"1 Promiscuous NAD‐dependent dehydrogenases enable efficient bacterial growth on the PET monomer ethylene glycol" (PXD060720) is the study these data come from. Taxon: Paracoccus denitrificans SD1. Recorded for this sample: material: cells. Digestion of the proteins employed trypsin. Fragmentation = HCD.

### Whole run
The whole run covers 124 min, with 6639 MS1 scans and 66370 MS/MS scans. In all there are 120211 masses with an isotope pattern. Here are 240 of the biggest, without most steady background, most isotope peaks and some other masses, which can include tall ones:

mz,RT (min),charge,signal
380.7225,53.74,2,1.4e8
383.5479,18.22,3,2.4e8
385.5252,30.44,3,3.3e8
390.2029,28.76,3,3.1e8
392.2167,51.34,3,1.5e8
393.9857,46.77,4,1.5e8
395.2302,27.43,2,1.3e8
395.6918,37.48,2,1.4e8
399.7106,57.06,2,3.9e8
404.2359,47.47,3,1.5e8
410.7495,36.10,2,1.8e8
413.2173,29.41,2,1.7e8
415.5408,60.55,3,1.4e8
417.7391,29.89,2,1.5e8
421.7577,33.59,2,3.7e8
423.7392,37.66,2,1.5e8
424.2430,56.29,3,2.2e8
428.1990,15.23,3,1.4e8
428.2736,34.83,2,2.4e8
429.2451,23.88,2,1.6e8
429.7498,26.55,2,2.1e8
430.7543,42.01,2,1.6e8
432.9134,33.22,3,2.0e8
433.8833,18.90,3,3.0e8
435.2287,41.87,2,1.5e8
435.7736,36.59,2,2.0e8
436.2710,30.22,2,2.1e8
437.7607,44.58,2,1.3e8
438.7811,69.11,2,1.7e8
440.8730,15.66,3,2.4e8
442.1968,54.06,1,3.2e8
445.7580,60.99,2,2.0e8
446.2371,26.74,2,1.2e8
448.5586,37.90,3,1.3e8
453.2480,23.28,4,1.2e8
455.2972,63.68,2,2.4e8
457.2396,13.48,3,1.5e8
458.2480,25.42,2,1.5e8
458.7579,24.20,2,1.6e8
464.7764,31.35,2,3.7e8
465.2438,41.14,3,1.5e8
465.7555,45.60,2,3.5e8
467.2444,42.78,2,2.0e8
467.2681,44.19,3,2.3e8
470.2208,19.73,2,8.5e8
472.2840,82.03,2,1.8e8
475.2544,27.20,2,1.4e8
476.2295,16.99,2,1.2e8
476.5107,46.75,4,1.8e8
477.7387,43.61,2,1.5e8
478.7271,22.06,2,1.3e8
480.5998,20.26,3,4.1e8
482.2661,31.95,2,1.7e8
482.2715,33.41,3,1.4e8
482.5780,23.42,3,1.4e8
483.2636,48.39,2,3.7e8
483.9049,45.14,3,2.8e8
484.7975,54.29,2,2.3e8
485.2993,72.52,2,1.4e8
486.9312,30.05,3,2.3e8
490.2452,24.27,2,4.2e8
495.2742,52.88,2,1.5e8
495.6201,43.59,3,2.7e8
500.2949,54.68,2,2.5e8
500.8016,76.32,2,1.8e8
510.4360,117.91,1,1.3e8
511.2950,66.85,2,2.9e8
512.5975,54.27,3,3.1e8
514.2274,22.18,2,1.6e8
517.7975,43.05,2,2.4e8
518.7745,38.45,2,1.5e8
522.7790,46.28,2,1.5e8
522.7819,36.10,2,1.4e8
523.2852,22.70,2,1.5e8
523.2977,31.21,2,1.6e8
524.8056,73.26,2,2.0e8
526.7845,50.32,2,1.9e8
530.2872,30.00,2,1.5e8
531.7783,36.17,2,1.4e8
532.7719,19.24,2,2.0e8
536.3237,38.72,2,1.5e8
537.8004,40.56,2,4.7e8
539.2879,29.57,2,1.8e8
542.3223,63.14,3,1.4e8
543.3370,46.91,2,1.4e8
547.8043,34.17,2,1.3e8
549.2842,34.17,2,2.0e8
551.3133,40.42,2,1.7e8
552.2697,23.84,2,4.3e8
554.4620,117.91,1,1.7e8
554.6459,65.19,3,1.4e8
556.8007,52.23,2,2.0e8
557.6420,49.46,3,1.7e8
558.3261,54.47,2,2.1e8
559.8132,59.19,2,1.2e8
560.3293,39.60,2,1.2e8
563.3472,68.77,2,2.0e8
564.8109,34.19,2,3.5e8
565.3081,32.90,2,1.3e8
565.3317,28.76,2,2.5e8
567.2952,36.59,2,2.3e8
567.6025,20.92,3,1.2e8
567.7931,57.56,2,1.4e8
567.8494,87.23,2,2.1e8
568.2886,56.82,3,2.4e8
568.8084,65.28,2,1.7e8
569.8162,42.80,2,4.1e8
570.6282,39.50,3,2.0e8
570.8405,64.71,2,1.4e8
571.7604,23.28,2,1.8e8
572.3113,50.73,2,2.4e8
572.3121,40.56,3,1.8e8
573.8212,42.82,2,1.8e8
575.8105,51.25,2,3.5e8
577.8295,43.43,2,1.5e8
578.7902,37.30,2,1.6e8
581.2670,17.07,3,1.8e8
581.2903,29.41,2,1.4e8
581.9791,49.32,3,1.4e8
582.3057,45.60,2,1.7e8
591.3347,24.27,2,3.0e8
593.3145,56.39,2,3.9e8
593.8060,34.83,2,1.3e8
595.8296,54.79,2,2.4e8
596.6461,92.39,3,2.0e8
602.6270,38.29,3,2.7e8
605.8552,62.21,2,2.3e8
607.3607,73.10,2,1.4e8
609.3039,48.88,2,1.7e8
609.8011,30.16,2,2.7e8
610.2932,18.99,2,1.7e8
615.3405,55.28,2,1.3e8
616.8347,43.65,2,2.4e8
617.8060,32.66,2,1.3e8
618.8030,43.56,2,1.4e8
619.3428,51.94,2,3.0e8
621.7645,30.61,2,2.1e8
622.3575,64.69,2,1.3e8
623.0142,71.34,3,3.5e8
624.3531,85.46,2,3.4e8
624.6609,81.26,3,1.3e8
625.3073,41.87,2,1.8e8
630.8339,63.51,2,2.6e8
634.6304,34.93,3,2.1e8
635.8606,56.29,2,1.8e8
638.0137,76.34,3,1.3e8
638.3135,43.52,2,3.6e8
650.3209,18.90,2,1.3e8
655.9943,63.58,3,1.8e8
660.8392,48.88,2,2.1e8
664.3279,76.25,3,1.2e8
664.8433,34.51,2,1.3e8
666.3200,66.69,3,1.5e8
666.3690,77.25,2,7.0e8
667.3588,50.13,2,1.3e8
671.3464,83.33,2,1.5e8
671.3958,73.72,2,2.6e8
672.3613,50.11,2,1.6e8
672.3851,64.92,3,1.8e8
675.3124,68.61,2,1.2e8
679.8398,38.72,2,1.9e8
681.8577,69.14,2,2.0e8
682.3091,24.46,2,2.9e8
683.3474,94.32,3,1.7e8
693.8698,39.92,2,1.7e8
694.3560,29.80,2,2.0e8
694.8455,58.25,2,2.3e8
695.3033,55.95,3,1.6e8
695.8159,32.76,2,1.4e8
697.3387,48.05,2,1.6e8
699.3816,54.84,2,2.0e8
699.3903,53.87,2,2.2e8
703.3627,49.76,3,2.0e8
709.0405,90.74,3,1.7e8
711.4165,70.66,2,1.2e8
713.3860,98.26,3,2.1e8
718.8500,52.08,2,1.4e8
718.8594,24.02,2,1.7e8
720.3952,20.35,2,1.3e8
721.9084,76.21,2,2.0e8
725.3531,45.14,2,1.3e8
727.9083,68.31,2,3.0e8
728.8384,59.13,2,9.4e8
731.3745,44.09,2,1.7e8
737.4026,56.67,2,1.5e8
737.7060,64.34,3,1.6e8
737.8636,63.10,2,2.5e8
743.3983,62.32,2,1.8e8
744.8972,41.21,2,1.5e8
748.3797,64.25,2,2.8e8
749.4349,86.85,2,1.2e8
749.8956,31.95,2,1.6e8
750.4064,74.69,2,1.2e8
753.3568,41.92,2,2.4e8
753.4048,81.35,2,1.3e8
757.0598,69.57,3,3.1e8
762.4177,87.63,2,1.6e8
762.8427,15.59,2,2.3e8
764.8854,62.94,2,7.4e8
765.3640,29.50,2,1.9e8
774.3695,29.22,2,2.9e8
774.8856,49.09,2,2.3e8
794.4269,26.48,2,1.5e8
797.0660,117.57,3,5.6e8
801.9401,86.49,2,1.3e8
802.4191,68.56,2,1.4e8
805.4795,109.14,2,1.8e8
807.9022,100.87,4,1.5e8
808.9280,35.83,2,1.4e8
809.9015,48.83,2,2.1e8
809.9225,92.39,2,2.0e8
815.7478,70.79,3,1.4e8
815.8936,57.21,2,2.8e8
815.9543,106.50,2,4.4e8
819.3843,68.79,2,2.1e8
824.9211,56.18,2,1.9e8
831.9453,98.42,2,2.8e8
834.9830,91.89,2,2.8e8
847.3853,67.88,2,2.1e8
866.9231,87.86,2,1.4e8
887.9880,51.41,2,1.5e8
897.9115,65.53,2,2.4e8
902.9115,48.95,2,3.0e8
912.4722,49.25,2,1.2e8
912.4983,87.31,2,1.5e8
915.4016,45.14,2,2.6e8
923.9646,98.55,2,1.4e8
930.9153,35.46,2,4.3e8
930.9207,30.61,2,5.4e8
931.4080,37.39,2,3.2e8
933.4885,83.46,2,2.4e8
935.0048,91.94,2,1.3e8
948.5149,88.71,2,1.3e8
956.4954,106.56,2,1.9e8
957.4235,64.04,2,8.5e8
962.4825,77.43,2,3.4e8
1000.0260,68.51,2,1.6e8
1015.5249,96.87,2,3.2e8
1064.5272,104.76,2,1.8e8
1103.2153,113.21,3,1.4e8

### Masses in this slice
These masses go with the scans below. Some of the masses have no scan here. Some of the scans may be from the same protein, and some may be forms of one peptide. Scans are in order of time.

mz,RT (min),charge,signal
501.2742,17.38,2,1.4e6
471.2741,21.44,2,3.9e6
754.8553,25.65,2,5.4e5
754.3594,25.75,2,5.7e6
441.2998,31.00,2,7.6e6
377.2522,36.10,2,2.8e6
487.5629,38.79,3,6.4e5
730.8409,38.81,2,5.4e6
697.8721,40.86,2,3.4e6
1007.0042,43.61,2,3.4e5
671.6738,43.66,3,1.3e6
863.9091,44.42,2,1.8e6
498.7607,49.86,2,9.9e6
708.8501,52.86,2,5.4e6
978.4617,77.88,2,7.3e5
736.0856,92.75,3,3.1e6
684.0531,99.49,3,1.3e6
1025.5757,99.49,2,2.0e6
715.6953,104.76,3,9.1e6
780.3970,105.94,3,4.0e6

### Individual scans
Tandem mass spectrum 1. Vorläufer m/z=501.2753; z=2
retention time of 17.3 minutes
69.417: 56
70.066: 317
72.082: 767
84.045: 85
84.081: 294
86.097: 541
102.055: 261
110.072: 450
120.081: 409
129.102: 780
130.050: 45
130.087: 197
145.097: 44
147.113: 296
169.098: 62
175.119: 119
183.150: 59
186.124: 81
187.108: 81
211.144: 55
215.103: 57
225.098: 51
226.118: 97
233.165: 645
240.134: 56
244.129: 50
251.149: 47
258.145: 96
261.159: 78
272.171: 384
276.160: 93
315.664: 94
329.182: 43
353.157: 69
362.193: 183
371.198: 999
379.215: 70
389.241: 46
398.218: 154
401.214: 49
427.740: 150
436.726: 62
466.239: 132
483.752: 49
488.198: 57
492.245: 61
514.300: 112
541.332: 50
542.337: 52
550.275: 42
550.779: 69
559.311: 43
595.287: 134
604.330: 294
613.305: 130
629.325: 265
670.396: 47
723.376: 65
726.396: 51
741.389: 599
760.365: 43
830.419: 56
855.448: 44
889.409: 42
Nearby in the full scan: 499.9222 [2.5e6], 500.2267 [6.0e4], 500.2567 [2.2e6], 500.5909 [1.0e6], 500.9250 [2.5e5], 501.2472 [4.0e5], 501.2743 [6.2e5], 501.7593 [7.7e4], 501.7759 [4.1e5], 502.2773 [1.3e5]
Rank 1: FIHSQIEK - 99%
Interpreted peaks: {"y1": 147.113, "y3": 389.241, "y5": 604.330, "y6": 741.389, "y6(2+)": 371.198, "y7(2+)": 427.740, "b2": 261.159, "b3": 398.218, "b5": 613.305, "b6": 726.396, "y1-H2O": 129.102, "y1-NH3": 130.087, "y2-H2O": 258.145, "y6-H2O": 723.376, "y6-H2O(2+)": 362.193, "a2": 233.165, "HS internal": 225.098, "IH internal": 251.149, "SQI internal": 329.182, "HSQ internal": 353.157, "IHSQ internal": 466.239, "Imm-E-H2O": 84.045, "Imm-K-NH3": 84.081, "Imm-L/I": 86.097, "Imm-E": 102.055, "Imm-H": 110.072, "Imm-F": 120.081}

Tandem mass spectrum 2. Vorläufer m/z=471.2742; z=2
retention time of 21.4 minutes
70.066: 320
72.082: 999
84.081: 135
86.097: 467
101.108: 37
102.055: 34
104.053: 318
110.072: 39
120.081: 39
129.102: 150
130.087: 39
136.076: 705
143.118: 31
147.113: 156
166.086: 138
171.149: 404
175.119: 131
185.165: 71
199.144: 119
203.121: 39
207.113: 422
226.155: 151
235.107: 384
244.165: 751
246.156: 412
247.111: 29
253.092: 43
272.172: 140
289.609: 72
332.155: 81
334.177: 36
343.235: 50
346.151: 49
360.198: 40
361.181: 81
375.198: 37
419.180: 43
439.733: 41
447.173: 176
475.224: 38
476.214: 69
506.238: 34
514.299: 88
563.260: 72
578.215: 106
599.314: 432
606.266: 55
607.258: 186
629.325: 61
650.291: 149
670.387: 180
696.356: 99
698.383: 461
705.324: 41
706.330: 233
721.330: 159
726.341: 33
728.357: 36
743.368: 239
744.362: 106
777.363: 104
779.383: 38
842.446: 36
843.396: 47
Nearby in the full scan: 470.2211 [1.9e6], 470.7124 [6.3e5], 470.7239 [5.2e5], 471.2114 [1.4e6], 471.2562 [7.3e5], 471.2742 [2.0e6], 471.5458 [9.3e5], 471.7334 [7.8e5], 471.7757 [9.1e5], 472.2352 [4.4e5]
Rank 1: RAEIEVPK - 90%
Interpreted peaks: {"y1": 147.113, "y2": 244.165, "y3": 343.235, "b5": 599.314, "b6": 698.383, "y1-H2O": 129.102, "y1-NH3": 130.087, "y2-H2O": 226.155, "a6": 670.387, "Imm-P": 70.066, "Imm-V": 72.082, "Imm-K-NH3": 84.081, "Imm-L/I": 86.097, "Imm-K": 101.108, "Imm-E": 102.055}
Probably mixed in: YAVMDNAR, charge 2, m/z 470.22; its peaks: y1 175.119, b2 235.107, y2 246.156, b3 334.177, y3 360.198, y4 475.224, y5 606.266

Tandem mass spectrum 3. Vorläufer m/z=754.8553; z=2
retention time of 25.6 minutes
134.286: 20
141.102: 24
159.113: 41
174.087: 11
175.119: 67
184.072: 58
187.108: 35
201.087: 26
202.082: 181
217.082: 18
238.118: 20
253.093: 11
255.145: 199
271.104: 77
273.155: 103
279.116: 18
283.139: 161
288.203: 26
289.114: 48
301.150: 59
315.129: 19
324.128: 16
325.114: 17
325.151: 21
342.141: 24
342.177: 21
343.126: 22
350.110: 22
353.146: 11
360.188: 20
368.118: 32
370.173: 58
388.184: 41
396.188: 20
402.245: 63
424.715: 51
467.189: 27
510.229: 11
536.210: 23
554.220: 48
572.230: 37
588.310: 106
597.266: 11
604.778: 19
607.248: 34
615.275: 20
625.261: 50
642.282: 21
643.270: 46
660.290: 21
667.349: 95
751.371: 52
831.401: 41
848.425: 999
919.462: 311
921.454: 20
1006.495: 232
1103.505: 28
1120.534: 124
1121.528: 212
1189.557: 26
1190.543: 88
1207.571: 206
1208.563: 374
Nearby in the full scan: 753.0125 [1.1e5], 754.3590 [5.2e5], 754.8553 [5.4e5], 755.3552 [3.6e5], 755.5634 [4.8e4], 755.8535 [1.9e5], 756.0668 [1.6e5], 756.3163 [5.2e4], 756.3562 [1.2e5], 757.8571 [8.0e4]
Rank 1: GGSVSNSAPYGENIR isolated at M+1 - 85% or GGSVSN(deam)SAPYGENIR - 5%
Deamidation and a 13C precursor both add about 1 Da.
Interpreted peaks under the best match: {"y1": 175.119, "y2": 288.203, "y3": 402.245, "y5": 588.310, "y6": 751.371, "y7": 848.425, "y7(2+)": 424.715, "y8": 919.462, "y9": 1006.495, "y10": 1120.534, "y11": 1207.571, "b3": 202.082, "b4": 301.150, "b5": 388.184, "b8": 660.290, "y7-NH3": 831.401, "y10-NH3": 1103.505, "y11-H2O": 1189.557, "y11-NH3": 1190.543, "b3-H2O": 184.072, "b4-H2O": 283.139, "b5-H2O": 370.173, "b7-NH3": 572.230, "b8-H2O": 642.282, "b8-NH3": 643.270, "a3": 174.087, "a4": 273.155, "a5": 360.188, "SV-CO internal": 159.113, "SV internal": 187.108, "SNS-H2O internal": 271.104, "SNS internal": 289.114, "y10 isotope": 1121.528}

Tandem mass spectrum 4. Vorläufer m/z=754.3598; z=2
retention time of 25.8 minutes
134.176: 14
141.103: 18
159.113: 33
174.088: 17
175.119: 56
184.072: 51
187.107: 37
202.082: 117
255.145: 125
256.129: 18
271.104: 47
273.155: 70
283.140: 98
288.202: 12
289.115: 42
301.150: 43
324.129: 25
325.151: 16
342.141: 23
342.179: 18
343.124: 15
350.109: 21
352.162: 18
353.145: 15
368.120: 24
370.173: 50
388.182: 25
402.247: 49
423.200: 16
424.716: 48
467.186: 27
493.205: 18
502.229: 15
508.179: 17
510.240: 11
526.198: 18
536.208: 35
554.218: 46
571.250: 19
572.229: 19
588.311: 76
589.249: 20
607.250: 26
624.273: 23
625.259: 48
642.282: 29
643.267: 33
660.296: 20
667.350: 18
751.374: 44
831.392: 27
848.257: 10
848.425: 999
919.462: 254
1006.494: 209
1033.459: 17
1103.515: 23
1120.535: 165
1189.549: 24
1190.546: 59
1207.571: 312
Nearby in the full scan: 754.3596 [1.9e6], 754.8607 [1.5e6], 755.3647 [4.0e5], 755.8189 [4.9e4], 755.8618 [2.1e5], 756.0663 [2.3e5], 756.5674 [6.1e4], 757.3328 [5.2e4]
Rank 1: GGSVSNSAPYGENIR - 99%
Interpreted peaks: {"y1": 175.119, "y2": 288.202, "y3": 402.247, "y5": 588.311, "y6": 751.374, "y7": 848.425, "y7(2+)": 424.716, "y8": 919.462, "y9": 1006.494, "y10": 1120.535, "y11": 1207.571, "b3": 202.082, "b4": 301.150, "b5": 388.182, "b6": 502.229, "b8": 660.296, "y7-NH3": 831.392, "y10-NH3": 1103.515, "y11-H2O": 1189.549, "y11-NH3": 1190.546, "b3-H2O": 184.072, "b4-H2O": 283.140, "b5-H2O": 370.173, "b7-H2O": 571.250, "b7-NH3": 572.229, "b8-H2O": 642.282, "b8-NH3": 643.267, "a3": 174.088, "a4": 273.155, "SV-CO internal": 159.113, "SV internal": 187.107, "SAP internal": 256.129, "SNS-H2O internal": 271.104, "SNS internal": 289.115}

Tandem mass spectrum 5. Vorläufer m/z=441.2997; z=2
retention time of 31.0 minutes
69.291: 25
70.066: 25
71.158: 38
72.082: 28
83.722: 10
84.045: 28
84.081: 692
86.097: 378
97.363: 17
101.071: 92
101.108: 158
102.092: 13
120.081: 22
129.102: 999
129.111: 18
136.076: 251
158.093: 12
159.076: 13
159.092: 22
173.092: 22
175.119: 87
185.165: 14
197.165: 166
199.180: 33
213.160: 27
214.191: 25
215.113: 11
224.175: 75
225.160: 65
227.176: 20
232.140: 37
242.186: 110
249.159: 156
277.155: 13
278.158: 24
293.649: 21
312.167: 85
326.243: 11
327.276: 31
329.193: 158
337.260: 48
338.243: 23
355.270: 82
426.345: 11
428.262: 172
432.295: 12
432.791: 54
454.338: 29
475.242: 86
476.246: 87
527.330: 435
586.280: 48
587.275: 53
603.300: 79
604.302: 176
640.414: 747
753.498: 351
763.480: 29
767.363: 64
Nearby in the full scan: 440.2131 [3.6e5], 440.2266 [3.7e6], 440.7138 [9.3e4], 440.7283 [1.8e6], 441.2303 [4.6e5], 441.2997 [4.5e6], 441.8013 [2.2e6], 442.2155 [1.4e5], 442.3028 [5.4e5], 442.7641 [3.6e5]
Rank 1: KLIVVPGR - 99%
Interpreted peaks: {"y1": 175.119, "y2": 232.140, "y3": 329.193, "y4": 428.262, "y5": 527.330, "y6": 640.414, "y7": 753.498, "b2": 242.186, "b3": 355.270, "b4": 454.338, "y1-NH3": 158.093, "y2-NH3": 215.113, "y3-NH3": 312.167, "b2-H2O": 224.175, "b2-NH3": 225.160, "b3-H2O": 337.260, "b3-NH3": 338.243, "a1": 101.108, "a2": 214.191, "a3": 327.276, "a4": 426.345, "precursor-H2O(2+)": 432.295, "precursor-NH3(2+)": 432.791, "IV-CO internal": 185.165, "LI-CO internal": 199.180, "IV internal": 213.160, "LI internal": 227.176, "LIV internal": 326.243, "Imm-P": 70.066, "Imm-V": 72.082, "Imm-K-NH3": 84.081, "Imm-L/I": 86.097}

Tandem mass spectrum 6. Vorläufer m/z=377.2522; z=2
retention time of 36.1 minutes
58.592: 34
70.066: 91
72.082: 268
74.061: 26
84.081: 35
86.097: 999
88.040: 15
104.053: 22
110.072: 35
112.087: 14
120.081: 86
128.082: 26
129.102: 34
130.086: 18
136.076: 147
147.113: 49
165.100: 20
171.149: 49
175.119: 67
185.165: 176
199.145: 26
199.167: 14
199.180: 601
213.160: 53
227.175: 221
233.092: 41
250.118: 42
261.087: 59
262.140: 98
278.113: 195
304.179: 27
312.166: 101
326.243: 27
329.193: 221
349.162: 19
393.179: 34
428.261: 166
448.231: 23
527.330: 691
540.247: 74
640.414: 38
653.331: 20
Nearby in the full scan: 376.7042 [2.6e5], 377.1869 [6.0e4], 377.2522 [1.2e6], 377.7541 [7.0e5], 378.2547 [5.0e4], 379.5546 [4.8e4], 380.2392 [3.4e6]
Against scan 5, this peptide measures about 128.09 Da lighter. Recurring here: scan 5's y1, y3, y4, y5 and y6. Shifted by that mass: that scan's b3 to 227.175 (b2 here), b4 to 326.243 (b3 here).
Rank 1: LIVVPGR - 99%
Interpreted peaks: {"y1": 175.119, "y3": 329.193, "y4": 428.261, "y5": 527.330, "y6": 640.414, "b2": 227.175, "b3": 326.243, "y3-NH3": 312.166, "a2": 199.180, "VV-CO internal": 171.149, "IV-CO internal": 185.165, "VV internal": 199.145, "IV internal": 213.160, "Imm-P": 70.066, "Imm-V": 72.082, "Imm-L/I": 86.097, "Imm-R-NH3": 112.087}

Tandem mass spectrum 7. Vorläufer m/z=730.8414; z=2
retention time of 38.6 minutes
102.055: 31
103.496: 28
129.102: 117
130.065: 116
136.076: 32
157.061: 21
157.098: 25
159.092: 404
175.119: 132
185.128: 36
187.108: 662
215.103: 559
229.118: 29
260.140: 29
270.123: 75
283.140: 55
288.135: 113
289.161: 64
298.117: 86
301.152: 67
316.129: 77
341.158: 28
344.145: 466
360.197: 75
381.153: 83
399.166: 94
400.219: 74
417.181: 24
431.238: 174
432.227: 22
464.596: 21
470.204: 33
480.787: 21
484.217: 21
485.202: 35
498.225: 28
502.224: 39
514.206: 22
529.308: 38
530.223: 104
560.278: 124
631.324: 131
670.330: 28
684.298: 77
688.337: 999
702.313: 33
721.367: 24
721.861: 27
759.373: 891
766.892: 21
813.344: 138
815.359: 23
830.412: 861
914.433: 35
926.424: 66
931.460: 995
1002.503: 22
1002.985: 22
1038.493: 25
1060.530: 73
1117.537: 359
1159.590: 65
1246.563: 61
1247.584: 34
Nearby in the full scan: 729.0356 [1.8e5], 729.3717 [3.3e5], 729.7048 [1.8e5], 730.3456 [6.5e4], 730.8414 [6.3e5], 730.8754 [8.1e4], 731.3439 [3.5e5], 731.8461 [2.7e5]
Rank 1: DVEWTAAGAEAANR - 99%
Interpreted peaks: {"y1": 175.119, "y2": 289.161, "y3": 360.197, "y4": 431.238, "y5": 560.278, "y7": 688.337, "y8": 759.373, "y9": 830.412, "y10": 931.460, "y11": 1117.537, "b2": 215.103, "b3": 344.145, "b4": 530.223, "b6": 702.313, "y7-H2O": 670.330, "y10-NH3": 914.433, "b6-H2O": 684.298, "a2": 187.108, "VE internal": 229.118, "WT-CO internal": 260.140, "WT-H2O internal": 270.123, "WT internal": 288.135, "EW-H2O internal": 298.117, "TAAG internal": 301.152, "EW internal": 316.129, "Imm-E": 102.055, "Imm-W": 159.092}

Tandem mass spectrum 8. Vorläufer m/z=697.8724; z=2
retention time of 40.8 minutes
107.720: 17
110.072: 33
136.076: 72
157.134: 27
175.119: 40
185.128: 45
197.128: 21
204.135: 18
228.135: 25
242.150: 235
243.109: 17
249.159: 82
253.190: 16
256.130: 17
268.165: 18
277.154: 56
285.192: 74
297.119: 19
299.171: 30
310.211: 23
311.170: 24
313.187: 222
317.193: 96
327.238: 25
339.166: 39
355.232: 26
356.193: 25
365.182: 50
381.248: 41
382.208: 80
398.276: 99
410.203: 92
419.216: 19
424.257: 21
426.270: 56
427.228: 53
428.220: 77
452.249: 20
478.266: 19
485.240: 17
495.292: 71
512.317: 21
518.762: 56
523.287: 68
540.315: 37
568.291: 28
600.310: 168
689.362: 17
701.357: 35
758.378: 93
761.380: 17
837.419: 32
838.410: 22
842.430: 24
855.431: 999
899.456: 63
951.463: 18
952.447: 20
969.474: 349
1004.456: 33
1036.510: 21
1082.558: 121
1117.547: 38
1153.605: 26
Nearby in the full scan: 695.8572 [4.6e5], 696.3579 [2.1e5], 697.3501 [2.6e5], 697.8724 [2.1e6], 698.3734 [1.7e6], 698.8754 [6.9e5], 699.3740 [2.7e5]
Rank 1: AGLALNPGTPADAAR - 99%
Interpreted peaks: {"y1": 175.119, "y3": 317.193, "y6": 600.310, "y7": 701.357, "y8": 758.378, "y9": 855.431, "y9(2+)": 428.220, "y10": 969.474, "y10(2+)": 485.240, "y11": 1082.558, "y12": 1153.605, "b3": 242.150, "b4": 313.187, "b5": 426.270, "b6": 540.315, "y9-H2O": 837.419, "y9-NH3": 838.410, "y9-H2O(2+)": 419.216, "y10-H2O": 951.463, "y10-NH3": 952.447, "y12-H2O(2+)": 568.291, "b6-NH3": 523.287, "a4": 285.192, "a5": 398.276, "a6": 512.317, "precursor-NH3(2+)": 689.362, "LA-CO internal": 157.134, "LA internal": 185.128, "LN internal": 228.135, "PGT internal": 256.130, "ALN internal": 299.171, "GLAL internal": 355.232, "LNPG internal": 382.208}

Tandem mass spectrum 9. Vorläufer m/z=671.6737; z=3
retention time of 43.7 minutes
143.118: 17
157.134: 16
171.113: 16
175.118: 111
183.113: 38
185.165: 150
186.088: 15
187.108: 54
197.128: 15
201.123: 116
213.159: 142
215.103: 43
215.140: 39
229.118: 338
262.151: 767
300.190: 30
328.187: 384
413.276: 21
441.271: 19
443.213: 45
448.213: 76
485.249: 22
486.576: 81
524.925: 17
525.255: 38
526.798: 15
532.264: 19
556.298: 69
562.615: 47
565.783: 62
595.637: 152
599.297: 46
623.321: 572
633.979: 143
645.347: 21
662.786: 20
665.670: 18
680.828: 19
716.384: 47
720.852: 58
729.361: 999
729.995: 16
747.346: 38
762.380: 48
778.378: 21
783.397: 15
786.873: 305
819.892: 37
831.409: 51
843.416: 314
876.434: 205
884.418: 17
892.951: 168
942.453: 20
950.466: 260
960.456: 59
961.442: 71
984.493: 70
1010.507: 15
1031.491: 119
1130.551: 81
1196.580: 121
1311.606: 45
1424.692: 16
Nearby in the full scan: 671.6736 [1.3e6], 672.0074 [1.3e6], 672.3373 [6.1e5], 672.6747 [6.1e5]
Rank 1: IDVLDPDKRPVMADADSR - 99%
Interpreted peaks: {"y1": 175.118, "y2": 262.151, "y4": 448.213, "y9": 961.442, "y11(2+)": 623.321, "y12(2+)": 680.828, "y13(2+)": 729.361, "y14(2+)": 786.873, "y15(2+)": 843.416, "y15(3+)": 562.615, "y16(2+)": 892.951, "y16(3+)": 595.637, "y17(2+)": 950.466, "y17(3+)": 633.979, "b2": 229.118, "b3": 328.187, "b4": 441.271, "b5": 556.298, "b14(2+)": 783.397, "b16(2+)": 876.434, "y13-NH3(2+)": 720.852, "a2": 201.123, "a3": 300.190, "a4": 413.276, "precursor-H2O(3+)": 665.670, "DV-CO internal": 187.108, "PV internal": 197.128, "DV internal": 215.103, "DVLD internal": 443.213}
Probably mixed in: VLVAEDALYGHR, charge 2, m/z 671.86; its peaks: b2 213.159, y4 532.264, y5 645.347, y6 716.384, y7 831.409, y8 960.456, y9 1031.491, y10 1130.551

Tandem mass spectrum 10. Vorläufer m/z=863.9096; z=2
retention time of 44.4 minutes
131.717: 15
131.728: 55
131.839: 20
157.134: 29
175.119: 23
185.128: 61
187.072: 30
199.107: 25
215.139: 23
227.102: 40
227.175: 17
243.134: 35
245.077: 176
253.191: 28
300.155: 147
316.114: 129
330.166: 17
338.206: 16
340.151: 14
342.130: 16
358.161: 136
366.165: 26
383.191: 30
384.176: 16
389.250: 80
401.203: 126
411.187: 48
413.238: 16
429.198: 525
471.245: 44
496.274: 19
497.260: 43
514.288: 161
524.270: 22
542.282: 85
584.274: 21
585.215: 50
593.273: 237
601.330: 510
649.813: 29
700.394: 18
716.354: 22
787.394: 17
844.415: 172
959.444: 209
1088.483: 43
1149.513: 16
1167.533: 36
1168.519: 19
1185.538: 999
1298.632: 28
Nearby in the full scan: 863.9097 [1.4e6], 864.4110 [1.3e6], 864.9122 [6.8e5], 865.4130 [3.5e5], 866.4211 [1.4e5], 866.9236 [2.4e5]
Rank 1: LADEIPEDGADPDLTR - 99%
Interpreted peaks: {"y1": 175.119, "y3": 389.250, "y5": 601.330, "y6": 716.354, "y7": 787.394, "y8": 844.415, "y9": 959.444, "y10": 1088.483, "y11": 1185.538, "y11(2+)": 593.273, "y12": 1298.632, "y12(2+)": 649.813, "b2": 185.128, "b3": 300.155, "b4": 429.198, "b5": 542.282, "y11-H2O": 1167.533, "y11-NH3": 1168.519, "b4-H2O": 411.187, "b5-H2O": 524.270, "a2": 157.134, "a4": 401.203, "a5": 514.288, "AD internal": 187.072, "PE-CO internal": 199.107, "LT internal": 215.139, "PE internal": 227.102, "EI internal": 243.134, "DE internal": 245.077, "ADE internal": 316.114, "DLT internal": 330.166, "DEI-H2O internal": 340.151, "PED internal": 342.130, "DEI internal": 358.161, "PEDGAD internal": 585.215}

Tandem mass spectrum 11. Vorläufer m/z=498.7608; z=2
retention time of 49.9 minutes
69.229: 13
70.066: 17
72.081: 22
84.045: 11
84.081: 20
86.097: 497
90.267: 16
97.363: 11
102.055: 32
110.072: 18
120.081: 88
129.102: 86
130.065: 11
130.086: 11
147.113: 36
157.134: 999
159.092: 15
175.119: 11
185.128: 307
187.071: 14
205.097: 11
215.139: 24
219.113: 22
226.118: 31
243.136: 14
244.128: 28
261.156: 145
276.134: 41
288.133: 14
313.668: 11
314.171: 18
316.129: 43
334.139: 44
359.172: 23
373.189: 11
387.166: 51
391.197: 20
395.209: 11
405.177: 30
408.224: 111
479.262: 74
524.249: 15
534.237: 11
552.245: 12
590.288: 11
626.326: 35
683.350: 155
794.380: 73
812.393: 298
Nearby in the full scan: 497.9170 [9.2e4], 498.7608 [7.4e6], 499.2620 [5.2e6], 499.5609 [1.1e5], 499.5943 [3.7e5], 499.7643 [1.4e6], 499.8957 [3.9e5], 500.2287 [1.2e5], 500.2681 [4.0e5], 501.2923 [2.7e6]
Rank 1: AIEGFAFNK - 99%
Interpreted peaks: {"y1": 147.113, "y2": 261.156, "y3": 408.224, "y4": 479.262, "y5": 626.326, "y5(2+)": 313.668, "y6": 683.350, "y7": 812.393, "b2": 185.128, "b3": 314.171, "y1-H2O": 129.102, "y1-NH3": 130.086, "y2-NH3": 244.128, "y3-NH3": 391.197, "y7-H2O": 794.380, "a2": 157.134, "EG internal": 187.071, "GF internal": 205.097, "IE-CO internal": 215.139, "FA internal": 219.113, "IE internal": 243.136, "GFA internal": 276.134, "EGF-H2O internal": 316.129, "EGF internal": 334.139, "EGFA internal": 405.177, "Imm-E-H2O": 84.045, "Imm-K-NH3": 84.081, "Imm-L/I": 86.097, "Imm-E": 102.055, "Imm-F": 120.081}

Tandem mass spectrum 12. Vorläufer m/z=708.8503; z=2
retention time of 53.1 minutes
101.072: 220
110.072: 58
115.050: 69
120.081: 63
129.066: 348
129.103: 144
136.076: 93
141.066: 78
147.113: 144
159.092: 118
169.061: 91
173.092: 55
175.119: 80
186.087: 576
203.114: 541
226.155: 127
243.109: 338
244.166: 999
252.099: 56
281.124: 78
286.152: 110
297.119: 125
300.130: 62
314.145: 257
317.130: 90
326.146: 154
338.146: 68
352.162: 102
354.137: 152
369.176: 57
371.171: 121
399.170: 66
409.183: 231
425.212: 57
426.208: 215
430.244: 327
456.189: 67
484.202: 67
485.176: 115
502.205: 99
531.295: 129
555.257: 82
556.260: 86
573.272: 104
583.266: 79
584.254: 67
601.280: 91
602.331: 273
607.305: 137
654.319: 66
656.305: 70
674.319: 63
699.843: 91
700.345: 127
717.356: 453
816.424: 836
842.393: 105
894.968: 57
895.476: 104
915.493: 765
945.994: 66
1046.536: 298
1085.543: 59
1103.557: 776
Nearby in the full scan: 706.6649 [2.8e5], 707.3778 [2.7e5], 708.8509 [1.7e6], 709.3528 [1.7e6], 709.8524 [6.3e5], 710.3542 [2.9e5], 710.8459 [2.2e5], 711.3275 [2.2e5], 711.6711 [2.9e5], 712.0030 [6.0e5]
Rank 1: AGGQGMVVDATWPK - 99%
Interpreted peaks: {"y1": 147.113, "y2": 244.166, "y3": 430.244, "y4": 531.295, "y5": 602.331, "y6": 717.356, "y7": 816.424, "y8": 915.493, "y9": 1046.536, "y10": 1103.557, "b2": 129.066, "b3": 186.087, "b4": 314.145, "b5": 371.171, "b6": 502.205, "b7": 601.280, "b8": 700.345, "y1-H2O": 129.103, "y2-H2O": 226.155, "y10-H2O": 1085.543, "y11-H2O(2+)": 607.305, "b4-NH3": 297.119, "b5-NH3": 354.137, "b6-H2O": 484.202, "b7-H2O": 583.266, "b7-NH3": 584.254, "a2": 101.072, "a4": 286.152, "precursor-H2O(2+)": 699.843, "GG internal": 115.050, "AT internal": 173.092, "GGQ internal": 243.109, "GGQG internal": 300.130, "QGM internal": 317.130, "Imm-W": 159.092}

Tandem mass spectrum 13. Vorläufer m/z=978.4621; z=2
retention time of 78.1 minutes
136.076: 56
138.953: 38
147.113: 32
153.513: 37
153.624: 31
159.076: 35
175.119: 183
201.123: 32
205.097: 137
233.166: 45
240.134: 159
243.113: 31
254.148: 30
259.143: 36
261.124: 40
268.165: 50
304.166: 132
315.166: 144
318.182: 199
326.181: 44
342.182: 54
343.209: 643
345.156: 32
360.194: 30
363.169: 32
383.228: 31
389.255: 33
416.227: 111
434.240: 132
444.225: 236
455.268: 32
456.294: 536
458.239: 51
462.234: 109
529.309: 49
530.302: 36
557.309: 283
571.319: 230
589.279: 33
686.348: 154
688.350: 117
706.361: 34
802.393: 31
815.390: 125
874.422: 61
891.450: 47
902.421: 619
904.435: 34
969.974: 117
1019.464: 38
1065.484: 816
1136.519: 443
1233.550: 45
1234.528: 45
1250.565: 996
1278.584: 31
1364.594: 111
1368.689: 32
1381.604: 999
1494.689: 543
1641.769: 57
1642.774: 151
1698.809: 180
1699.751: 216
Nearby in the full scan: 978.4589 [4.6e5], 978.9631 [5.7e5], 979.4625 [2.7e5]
Rank 1: GTVGFLMNAYSEDDLPAR - 99%
Interpreted peaks: {"y1": 175.119, "y3": 343.209, "y4": 456.294, "y5": 571.319, "y6": 686.348, "y7": 815.390, "y8": 902.421, "y9": 1065.484, "y10": 1136.519, "y11": 1250.565, "y12": 1381.604, "y13": 1494.689, "y14": 1641.769, "b2": 159.076, "b4": 315.166, "b5": 462.234, "b7": 706.361, "y3-NH3": 326.181, "b3-H2O": 240.134, "b5-H2O": 444.225, "b6-H2O": 557.309, "b7-H2O": 688.350, "b8-H2O": 802.393, "a5": 434.240, "TV internal": 201.123, "GF internal": 205.097, "VGF internal": 304.166, "GFL internal": 318.182, "Imm-Y": 136.076}

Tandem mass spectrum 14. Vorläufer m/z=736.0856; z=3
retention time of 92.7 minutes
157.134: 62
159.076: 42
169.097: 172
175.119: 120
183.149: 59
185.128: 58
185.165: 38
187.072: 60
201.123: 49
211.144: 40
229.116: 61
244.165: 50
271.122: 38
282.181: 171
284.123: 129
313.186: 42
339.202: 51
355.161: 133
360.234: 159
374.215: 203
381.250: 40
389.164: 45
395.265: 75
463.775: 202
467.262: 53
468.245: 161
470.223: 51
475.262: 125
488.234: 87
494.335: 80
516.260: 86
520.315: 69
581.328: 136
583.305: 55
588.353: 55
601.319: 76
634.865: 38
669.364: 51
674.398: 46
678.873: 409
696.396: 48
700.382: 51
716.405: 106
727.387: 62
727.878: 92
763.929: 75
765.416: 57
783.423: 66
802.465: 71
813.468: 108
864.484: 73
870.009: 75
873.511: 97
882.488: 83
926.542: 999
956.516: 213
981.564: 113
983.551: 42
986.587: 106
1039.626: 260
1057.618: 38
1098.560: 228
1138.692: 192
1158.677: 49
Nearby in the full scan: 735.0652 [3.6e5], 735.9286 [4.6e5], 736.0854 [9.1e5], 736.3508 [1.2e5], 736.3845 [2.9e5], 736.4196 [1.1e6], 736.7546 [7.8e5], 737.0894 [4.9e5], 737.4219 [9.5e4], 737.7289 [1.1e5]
Rank 1: ADPALLVSDSVVLPIQIN(deam)GKR - 99%
Interpreted peaks: {"y1": 175.119, "y3": 360.234, "y4": 475.262, "y6": 716.405, "y8": 926.542, "y8(2+)": 463.775, "y9": 1039.626, "y9(2+)": 520.315, "y10": 1138.692, "y14(2+)": 763.929, "y15(2+)": 813.468, "y16(2+)": 870.009, "b2": 187.072, "b3": 284.123, "b4": 355.161, "b5": 468.245, "b6": 581.328, "a2": 159.076, "AL-CO internal": 157.134, "PA internal": 169.097, "LP-CO internal": 183.149, "AL internal": 185.128, "IN(deam)-CO internal": 201.123, "LP internal": 211.144, "IN(deam) internal": 229.116, "PAL internal": 282.181, "PIQ internal": 339.202, "VSDS internal": 389.164, "PALL internal": 395.265, "PALLV internal": 494.335}

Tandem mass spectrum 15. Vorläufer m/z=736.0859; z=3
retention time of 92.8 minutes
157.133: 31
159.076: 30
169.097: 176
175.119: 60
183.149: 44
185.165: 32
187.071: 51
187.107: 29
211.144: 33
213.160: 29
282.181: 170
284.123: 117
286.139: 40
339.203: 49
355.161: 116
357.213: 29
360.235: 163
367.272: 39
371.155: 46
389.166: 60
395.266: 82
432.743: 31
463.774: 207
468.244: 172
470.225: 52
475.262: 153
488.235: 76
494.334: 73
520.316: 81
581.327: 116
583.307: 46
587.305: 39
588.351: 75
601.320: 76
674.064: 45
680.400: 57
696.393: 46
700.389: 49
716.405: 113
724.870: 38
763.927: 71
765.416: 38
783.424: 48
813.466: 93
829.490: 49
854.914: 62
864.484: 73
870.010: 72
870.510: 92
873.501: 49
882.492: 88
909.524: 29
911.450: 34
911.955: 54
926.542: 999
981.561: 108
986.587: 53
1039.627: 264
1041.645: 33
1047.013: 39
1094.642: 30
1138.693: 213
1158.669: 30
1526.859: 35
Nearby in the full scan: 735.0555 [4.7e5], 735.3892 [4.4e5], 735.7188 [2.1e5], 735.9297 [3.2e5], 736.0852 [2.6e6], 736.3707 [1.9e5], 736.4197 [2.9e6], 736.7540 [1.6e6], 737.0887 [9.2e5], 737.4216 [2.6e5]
The same precursor as scan 14 and at about the same time. The peaks in common include scan 14's y8, y8(2+), y9, y9(2+), y10, y14(2+), y15(2+) and y16(2+).
Rank 1: ADPALLVSDSVVLPIQIN(deam)GKR - 99%
Interpreted peaks: {"y1": 175.119, "y3": 360.235, "y4": 475.262, "y5": 588.351, "y6": 716.405, "y7": 829.490, "y8": 926.542, "y8(2+)": 463.774, "y9": 1039.627, "y9(2+)": 520.316, "y10": 1138.693, "y14": 1526.859, "y14(2+)": 763.927, "y15(2+)": 813.466, "y16(2+)": 870.010, "y19(3+)": 674.064, "b2": 187.071, "b3": 284.123, "b4": 355.161, "b5": 468.244, "b6": 581.327, "b7": 680.400, "a2": 159.076, "PA internal": 169.097, "LP-CO internal": 183.149, "LV-CO internal": 185.165, "VS internal": 187.107, "LP internal": 211.144, "LV internal": 213.160, "PAL internal": 282.181, "IN(deam)G internal": 286.139, "PIQ internal": 339.203, "VSDS internal": 389.166, "PALL internal": 395.266, "PALLV internal": 494.334, "y16(2+) isotope": 870.510}

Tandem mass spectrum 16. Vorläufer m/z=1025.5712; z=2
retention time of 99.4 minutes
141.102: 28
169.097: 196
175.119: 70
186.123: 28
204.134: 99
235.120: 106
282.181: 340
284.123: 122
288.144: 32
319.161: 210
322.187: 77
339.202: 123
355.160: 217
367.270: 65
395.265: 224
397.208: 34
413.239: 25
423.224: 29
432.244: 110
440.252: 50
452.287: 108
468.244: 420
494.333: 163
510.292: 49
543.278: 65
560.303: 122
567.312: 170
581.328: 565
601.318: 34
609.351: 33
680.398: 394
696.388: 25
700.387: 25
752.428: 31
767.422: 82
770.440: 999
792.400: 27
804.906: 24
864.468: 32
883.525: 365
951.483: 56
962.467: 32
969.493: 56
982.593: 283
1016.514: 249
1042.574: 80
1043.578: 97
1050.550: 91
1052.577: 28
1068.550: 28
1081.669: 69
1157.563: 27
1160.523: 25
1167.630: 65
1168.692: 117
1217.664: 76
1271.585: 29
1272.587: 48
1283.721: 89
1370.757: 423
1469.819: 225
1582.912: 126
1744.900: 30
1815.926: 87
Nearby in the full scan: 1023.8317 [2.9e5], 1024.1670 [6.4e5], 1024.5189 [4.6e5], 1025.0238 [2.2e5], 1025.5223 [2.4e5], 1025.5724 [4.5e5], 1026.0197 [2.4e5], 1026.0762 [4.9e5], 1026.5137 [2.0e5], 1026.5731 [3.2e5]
Relative to scan 14, this peptide measures about 156.11 Da lighter. Recurring here: that scan's b3, b4, b5 and b6. Moved by the same mass: that scan's y3 to 204.134 (y2 here), y4 to 319.161 (y3 here), y6 to 560.303 (y5 here), y8 to 770.440 (y7 here), y9 to 883.525 (y8 here).
Rank 1: ADPALLVSDSVVLPIQIN(deam)GK - 98%
Interpreted peaks: {"y2": 204.134, "y3": 319.161, "y4": 432.244, "y5": 560.303, "y7": 770.440, "y8": 883.525, "y9": 982.593, "y10": 1081.669, "y11": 1168.692, "y12": 1283.721, "y13": 1370.757, "y14": 1469.819, "y15": 1582.912, "b3": 284.123, "b4": 355.160, "b5": 468.244, "b6": 581.328, "b7": 680.398, "b8": 767.422, "b10": 969.493, "b11": 1068.550, "b12": 1167.630, "y2-H2O": 186.123, "y5-NH3": 543.278, "b10-H2O": 951.483, "b11-H2O": 1050.550, "a5": 440.252, "PA-CO internal": 141.102, "PA internal": 169.097, "PAL internal": 282.181, "PIQ internal": 339.202, "PALL internal": 395.265, "DPAL internal": 397.208, "LPIQ internal": 452.287, "PALLV internal": 494.333, "PIQIN(deam) internal": 567.312}

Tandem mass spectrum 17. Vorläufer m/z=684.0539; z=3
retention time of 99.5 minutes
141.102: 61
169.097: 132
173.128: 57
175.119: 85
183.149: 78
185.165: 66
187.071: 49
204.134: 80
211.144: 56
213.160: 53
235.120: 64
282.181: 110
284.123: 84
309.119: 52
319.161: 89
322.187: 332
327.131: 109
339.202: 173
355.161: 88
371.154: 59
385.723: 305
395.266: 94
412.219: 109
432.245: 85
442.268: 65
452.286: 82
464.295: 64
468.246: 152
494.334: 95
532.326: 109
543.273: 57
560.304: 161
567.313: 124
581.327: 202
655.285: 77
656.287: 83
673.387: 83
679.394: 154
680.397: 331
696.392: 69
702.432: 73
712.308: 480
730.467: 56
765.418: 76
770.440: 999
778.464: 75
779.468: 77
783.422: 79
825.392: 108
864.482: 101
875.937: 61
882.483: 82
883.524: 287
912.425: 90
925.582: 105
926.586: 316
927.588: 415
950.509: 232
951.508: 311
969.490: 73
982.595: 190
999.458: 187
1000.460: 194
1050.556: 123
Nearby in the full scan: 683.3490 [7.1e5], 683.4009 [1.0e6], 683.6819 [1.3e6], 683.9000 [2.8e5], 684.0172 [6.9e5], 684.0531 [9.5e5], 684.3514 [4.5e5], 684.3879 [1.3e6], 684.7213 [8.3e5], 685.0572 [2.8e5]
The same neutral mass as scan 16, at another charge and at about the same time. Recurring here: scan 16's b10, y2, y3, y4, y5, y7, y8 and y9.
Rank 1: ADPALLVSDSVVLPIQIN(deam)GK - 99%
Interpreted peaks: {"y2": 204.134, "y3": 319.161, "y4": 432.245, "y5": 560.304, "y6": 673.387, "y7": 770.440, "y7(2+)": 385.723, "y8": 883.524, "y8(2+)": 442.268, "y9": 982.595, "b2": 187.071, "b3": 284.123, "b4": 355.161, "b5": 468.246, "b6": 581.327, "b7": 680.397, "b10": 969.490, "y5-NH3": 543.273, "b11-H2O": 1050.556, "PAL internal": 282.181, "PIQ internal": 339.202, "PALL internal": 395.266, "LPIQ internal": 452.286, "PALLV internal": 494.334, "PIQIN(deam) internal": 567.313}

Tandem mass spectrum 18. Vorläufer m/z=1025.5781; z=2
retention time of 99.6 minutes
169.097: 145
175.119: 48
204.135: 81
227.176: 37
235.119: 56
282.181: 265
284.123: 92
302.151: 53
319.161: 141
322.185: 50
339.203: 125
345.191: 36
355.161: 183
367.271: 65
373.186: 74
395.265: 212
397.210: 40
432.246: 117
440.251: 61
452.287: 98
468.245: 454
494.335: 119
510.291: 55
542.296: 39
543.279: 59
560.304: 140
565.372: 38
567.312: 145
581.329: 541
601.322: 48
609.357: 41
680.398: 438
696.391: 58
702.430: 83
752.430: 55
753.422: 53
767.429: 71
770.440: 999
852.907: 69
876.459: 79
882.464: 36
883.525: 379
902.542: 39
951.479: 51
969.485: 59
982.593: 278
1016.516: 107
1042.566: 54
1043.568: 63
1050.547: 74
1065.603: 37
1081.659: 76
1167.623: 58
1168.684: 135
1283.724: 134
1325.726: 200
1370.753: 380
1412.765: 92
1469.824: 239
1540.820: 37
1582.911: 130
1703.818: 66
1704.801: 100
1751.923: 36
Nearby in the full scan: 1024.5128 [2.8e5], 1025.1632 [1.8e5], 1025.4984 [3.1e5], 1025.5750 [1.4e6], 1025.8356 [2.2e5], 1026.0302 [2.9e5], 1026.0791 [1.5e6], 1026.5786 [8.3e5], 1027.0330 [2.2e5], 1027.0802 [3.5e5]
Same neutral mass as scan 17, at another charge and at about the same time. Recurring here: scan 17's b10, y2, y3, y4, y5, y7, y8 and y9.
Rank 1: ADPALLVSDSVVLPIQIN(deam)GK - 98%
Interpreted peaks: {"y2": 204.135, "y3": 319.161, "y4": 432.246, "y5": 560.304, "y7": 770.440, "y8": 883.525, "y9": 982.593, "y10": 1081.659, "y11": 1168.684, "y12": 1283.724, "y13": 1370.753, "y14": 1469.824, "y15": 1582.911, "b3": 284.123, "b4": 355.161, "b5": 468.245, "b6": 581.329, "b7": 680.398, "b8": 767.429, "b9": 882.464, "b10": 969.485, "b12": 1167.623, "y5-NH3": 543.279, "y7-NH3": 753.422, "b10-H2O": 951.479, "b11-H2O": 1050.547, "a5": 440.251, "PA internal": 169.097, "LL internal": 227.176, "PAL internal": 282.181, "PIQ internal": 339.203, "PALL internal": 395.265, "DPAL internal": 397.210, "LPIQ internal": 452.287, "PALLV internal": 494.335, "PIQIN(deam) internal": 567.312}

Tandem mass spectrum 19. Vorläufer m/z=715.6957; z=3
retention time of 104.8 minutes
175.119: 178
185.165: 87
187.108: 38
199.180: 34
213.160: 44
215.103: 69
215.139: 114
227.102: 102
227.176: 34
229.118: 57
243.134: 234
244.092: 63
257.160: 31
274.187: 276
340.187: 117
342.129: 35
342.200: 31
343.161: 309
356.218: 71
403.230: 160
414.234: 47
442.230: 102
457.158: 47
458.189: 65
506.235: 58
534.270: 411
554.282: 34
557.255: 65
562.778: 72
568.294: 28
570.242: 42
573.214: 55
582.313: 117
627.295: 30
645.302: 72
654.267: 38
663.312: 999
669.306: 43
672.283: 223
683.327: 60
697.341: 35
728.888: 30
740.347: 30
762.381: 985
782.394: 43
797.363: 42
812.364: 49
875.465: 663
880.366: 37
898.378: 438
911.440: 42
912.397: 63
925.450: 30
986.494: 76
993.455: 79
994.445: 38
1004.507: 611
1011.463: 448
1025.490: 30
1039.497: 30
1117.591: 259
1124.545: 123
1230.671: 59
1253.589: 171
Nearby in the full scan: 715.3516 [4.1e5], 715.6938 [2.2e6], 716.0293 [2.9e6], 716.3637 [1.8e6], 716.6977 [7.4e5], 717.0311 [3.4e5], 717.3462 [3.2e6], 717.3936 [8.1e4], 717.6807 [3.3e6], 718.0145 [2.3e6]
Rank 1: no peptide assigned

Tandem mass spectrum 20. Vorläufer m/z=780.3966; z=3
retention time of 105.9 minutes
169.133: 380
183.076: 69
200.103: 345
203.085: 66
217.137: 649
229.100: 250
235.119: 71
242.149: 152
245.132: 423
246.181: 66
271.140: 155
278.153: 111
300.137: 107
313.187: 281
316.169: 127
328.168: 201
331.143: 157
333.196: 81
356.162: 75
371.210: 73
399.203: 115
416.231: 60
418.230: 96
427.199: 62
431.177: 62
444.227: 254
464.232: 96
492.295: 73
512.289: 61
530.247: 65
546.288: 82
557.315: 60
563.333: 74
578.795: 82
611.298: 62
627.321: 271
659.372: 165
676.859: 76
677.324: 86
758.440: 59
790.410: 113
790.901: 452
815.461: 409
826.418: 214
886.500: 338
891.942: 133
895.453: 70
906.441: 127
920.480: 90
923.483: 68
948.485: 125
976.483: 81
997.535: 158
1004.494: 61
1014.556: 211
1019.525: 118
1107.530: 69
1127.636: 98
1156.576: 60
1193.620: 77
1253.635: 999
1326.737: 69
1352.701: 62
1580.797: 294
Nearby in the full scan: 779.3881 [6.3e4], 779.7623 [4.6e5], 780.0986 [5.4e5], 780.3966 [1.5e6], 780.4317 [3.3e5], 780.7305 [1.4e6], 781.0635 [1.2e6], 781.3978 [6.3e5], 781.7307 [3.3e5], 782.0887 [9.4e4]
Rank 1: IMAQLMAPMVPHLAEEIWMK - 99%
Interpreted peaks: {"y2": 278.153, "y3": 464.232, "y7": 906.441, "y8": 1019.525, "y9": 1156.576, "y9(2+)": 578.795, "y10": 1253.635, "y10(2+)": 627.321, "y11": 1352.701, "y11(2+)": 676.859, "y13": 1580.797, "y13(2+)": 790.901, "y14(2+)": 826.418, "y15(2+)": 891.942, "y16(2+)": 948.485, "b2": 245.132, "b3": 316.169, "b4": 444.227, "b5": 557.315, "b4-NH3": 427.199, "a2": 217.137, "a4": 416.231, "AQ internal": 200.103, "MA internal": 203.085, "PM internal": 229.100, "PH internal": 235.119, "QL internal": 242.149, "MAP internal": 300.137, "AQL internal": 313.187, "PMV internal": 328.168, "MAQ internal": 331.143, "APMV internal": 399.203, "MAPM internal": 431.177, "PHLAEE internal": 677.324}

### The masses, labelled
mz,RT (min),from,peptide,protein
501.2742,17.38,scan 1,FIHSQIEK,rpe
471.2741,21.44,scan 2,RAEIEVPK,leuS
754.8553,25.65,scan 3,GGSVSNSAPYGENIR isolated at M+1,rpe
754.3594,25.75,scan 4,GGSVSNSAPYGENIR,rpe
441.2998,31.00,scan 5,KLIVVPGR,leuS
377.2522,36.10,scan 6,LIVVPGR,leuS
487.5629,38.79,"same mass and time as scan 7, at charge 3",DVEWTAAGAEAANR,leuS
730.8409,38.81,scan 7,DVEWTAAGAEAANR,leuS
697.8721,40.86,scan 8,AGLALNPGTPADAAR,rpe
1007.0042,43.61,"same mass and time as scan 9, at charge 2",IDVLDPDKRPVMADADSR,nadK
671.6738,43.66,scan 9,IDVLDPDKRPVMADADSR,nadK
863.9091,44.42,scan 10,LADEIPEDGADPDLTR,leuS
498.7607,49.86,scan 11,AIEGFAFNK,leuS
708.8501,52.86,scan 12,AGGQGMVVDATWPK,leuS
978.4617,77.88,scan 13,GTVGFLMNAYSEDDLPAR,nadK
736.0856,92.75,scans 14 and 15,ADPALLVSDSVVLPIQIN(deam)GKR,leuS
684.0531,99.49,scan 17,ADPALLVSDSVVLPIQIN(deam)GK,leuS
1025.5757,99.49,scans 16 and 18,ADPALLVSDSVVLPIQIN(deam)GK,leuS
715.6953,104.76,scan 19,unknown,-
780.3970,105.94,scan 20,IMAQLMAPMVPHLAEEIWMK,leuS

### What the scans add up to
- Scans 1, 3, 4 and 8: 3 peptides of Ribulose-phosphate 3-epimerase (rpe, A1B565). These scans cover residues 129-143, 166-173 and 219-233 of its 244 residues.
- Scans 2, 5, 6, 7, 10, 11, 12, 14, 15, 16, 17, 18 and 20: 10 peptides of Leucine--tRNA ligase (leuS, A1B5Q5). These scans cover residues 657-670, 678-693, 705-713, 741-803 and 831-838 of its 844 residues.
- Scans 9 and 13: 2 peptides of NAD kinase (nadK, A1B0I8). These scans cover residues 62-79 and 194-211 of its 249 residues.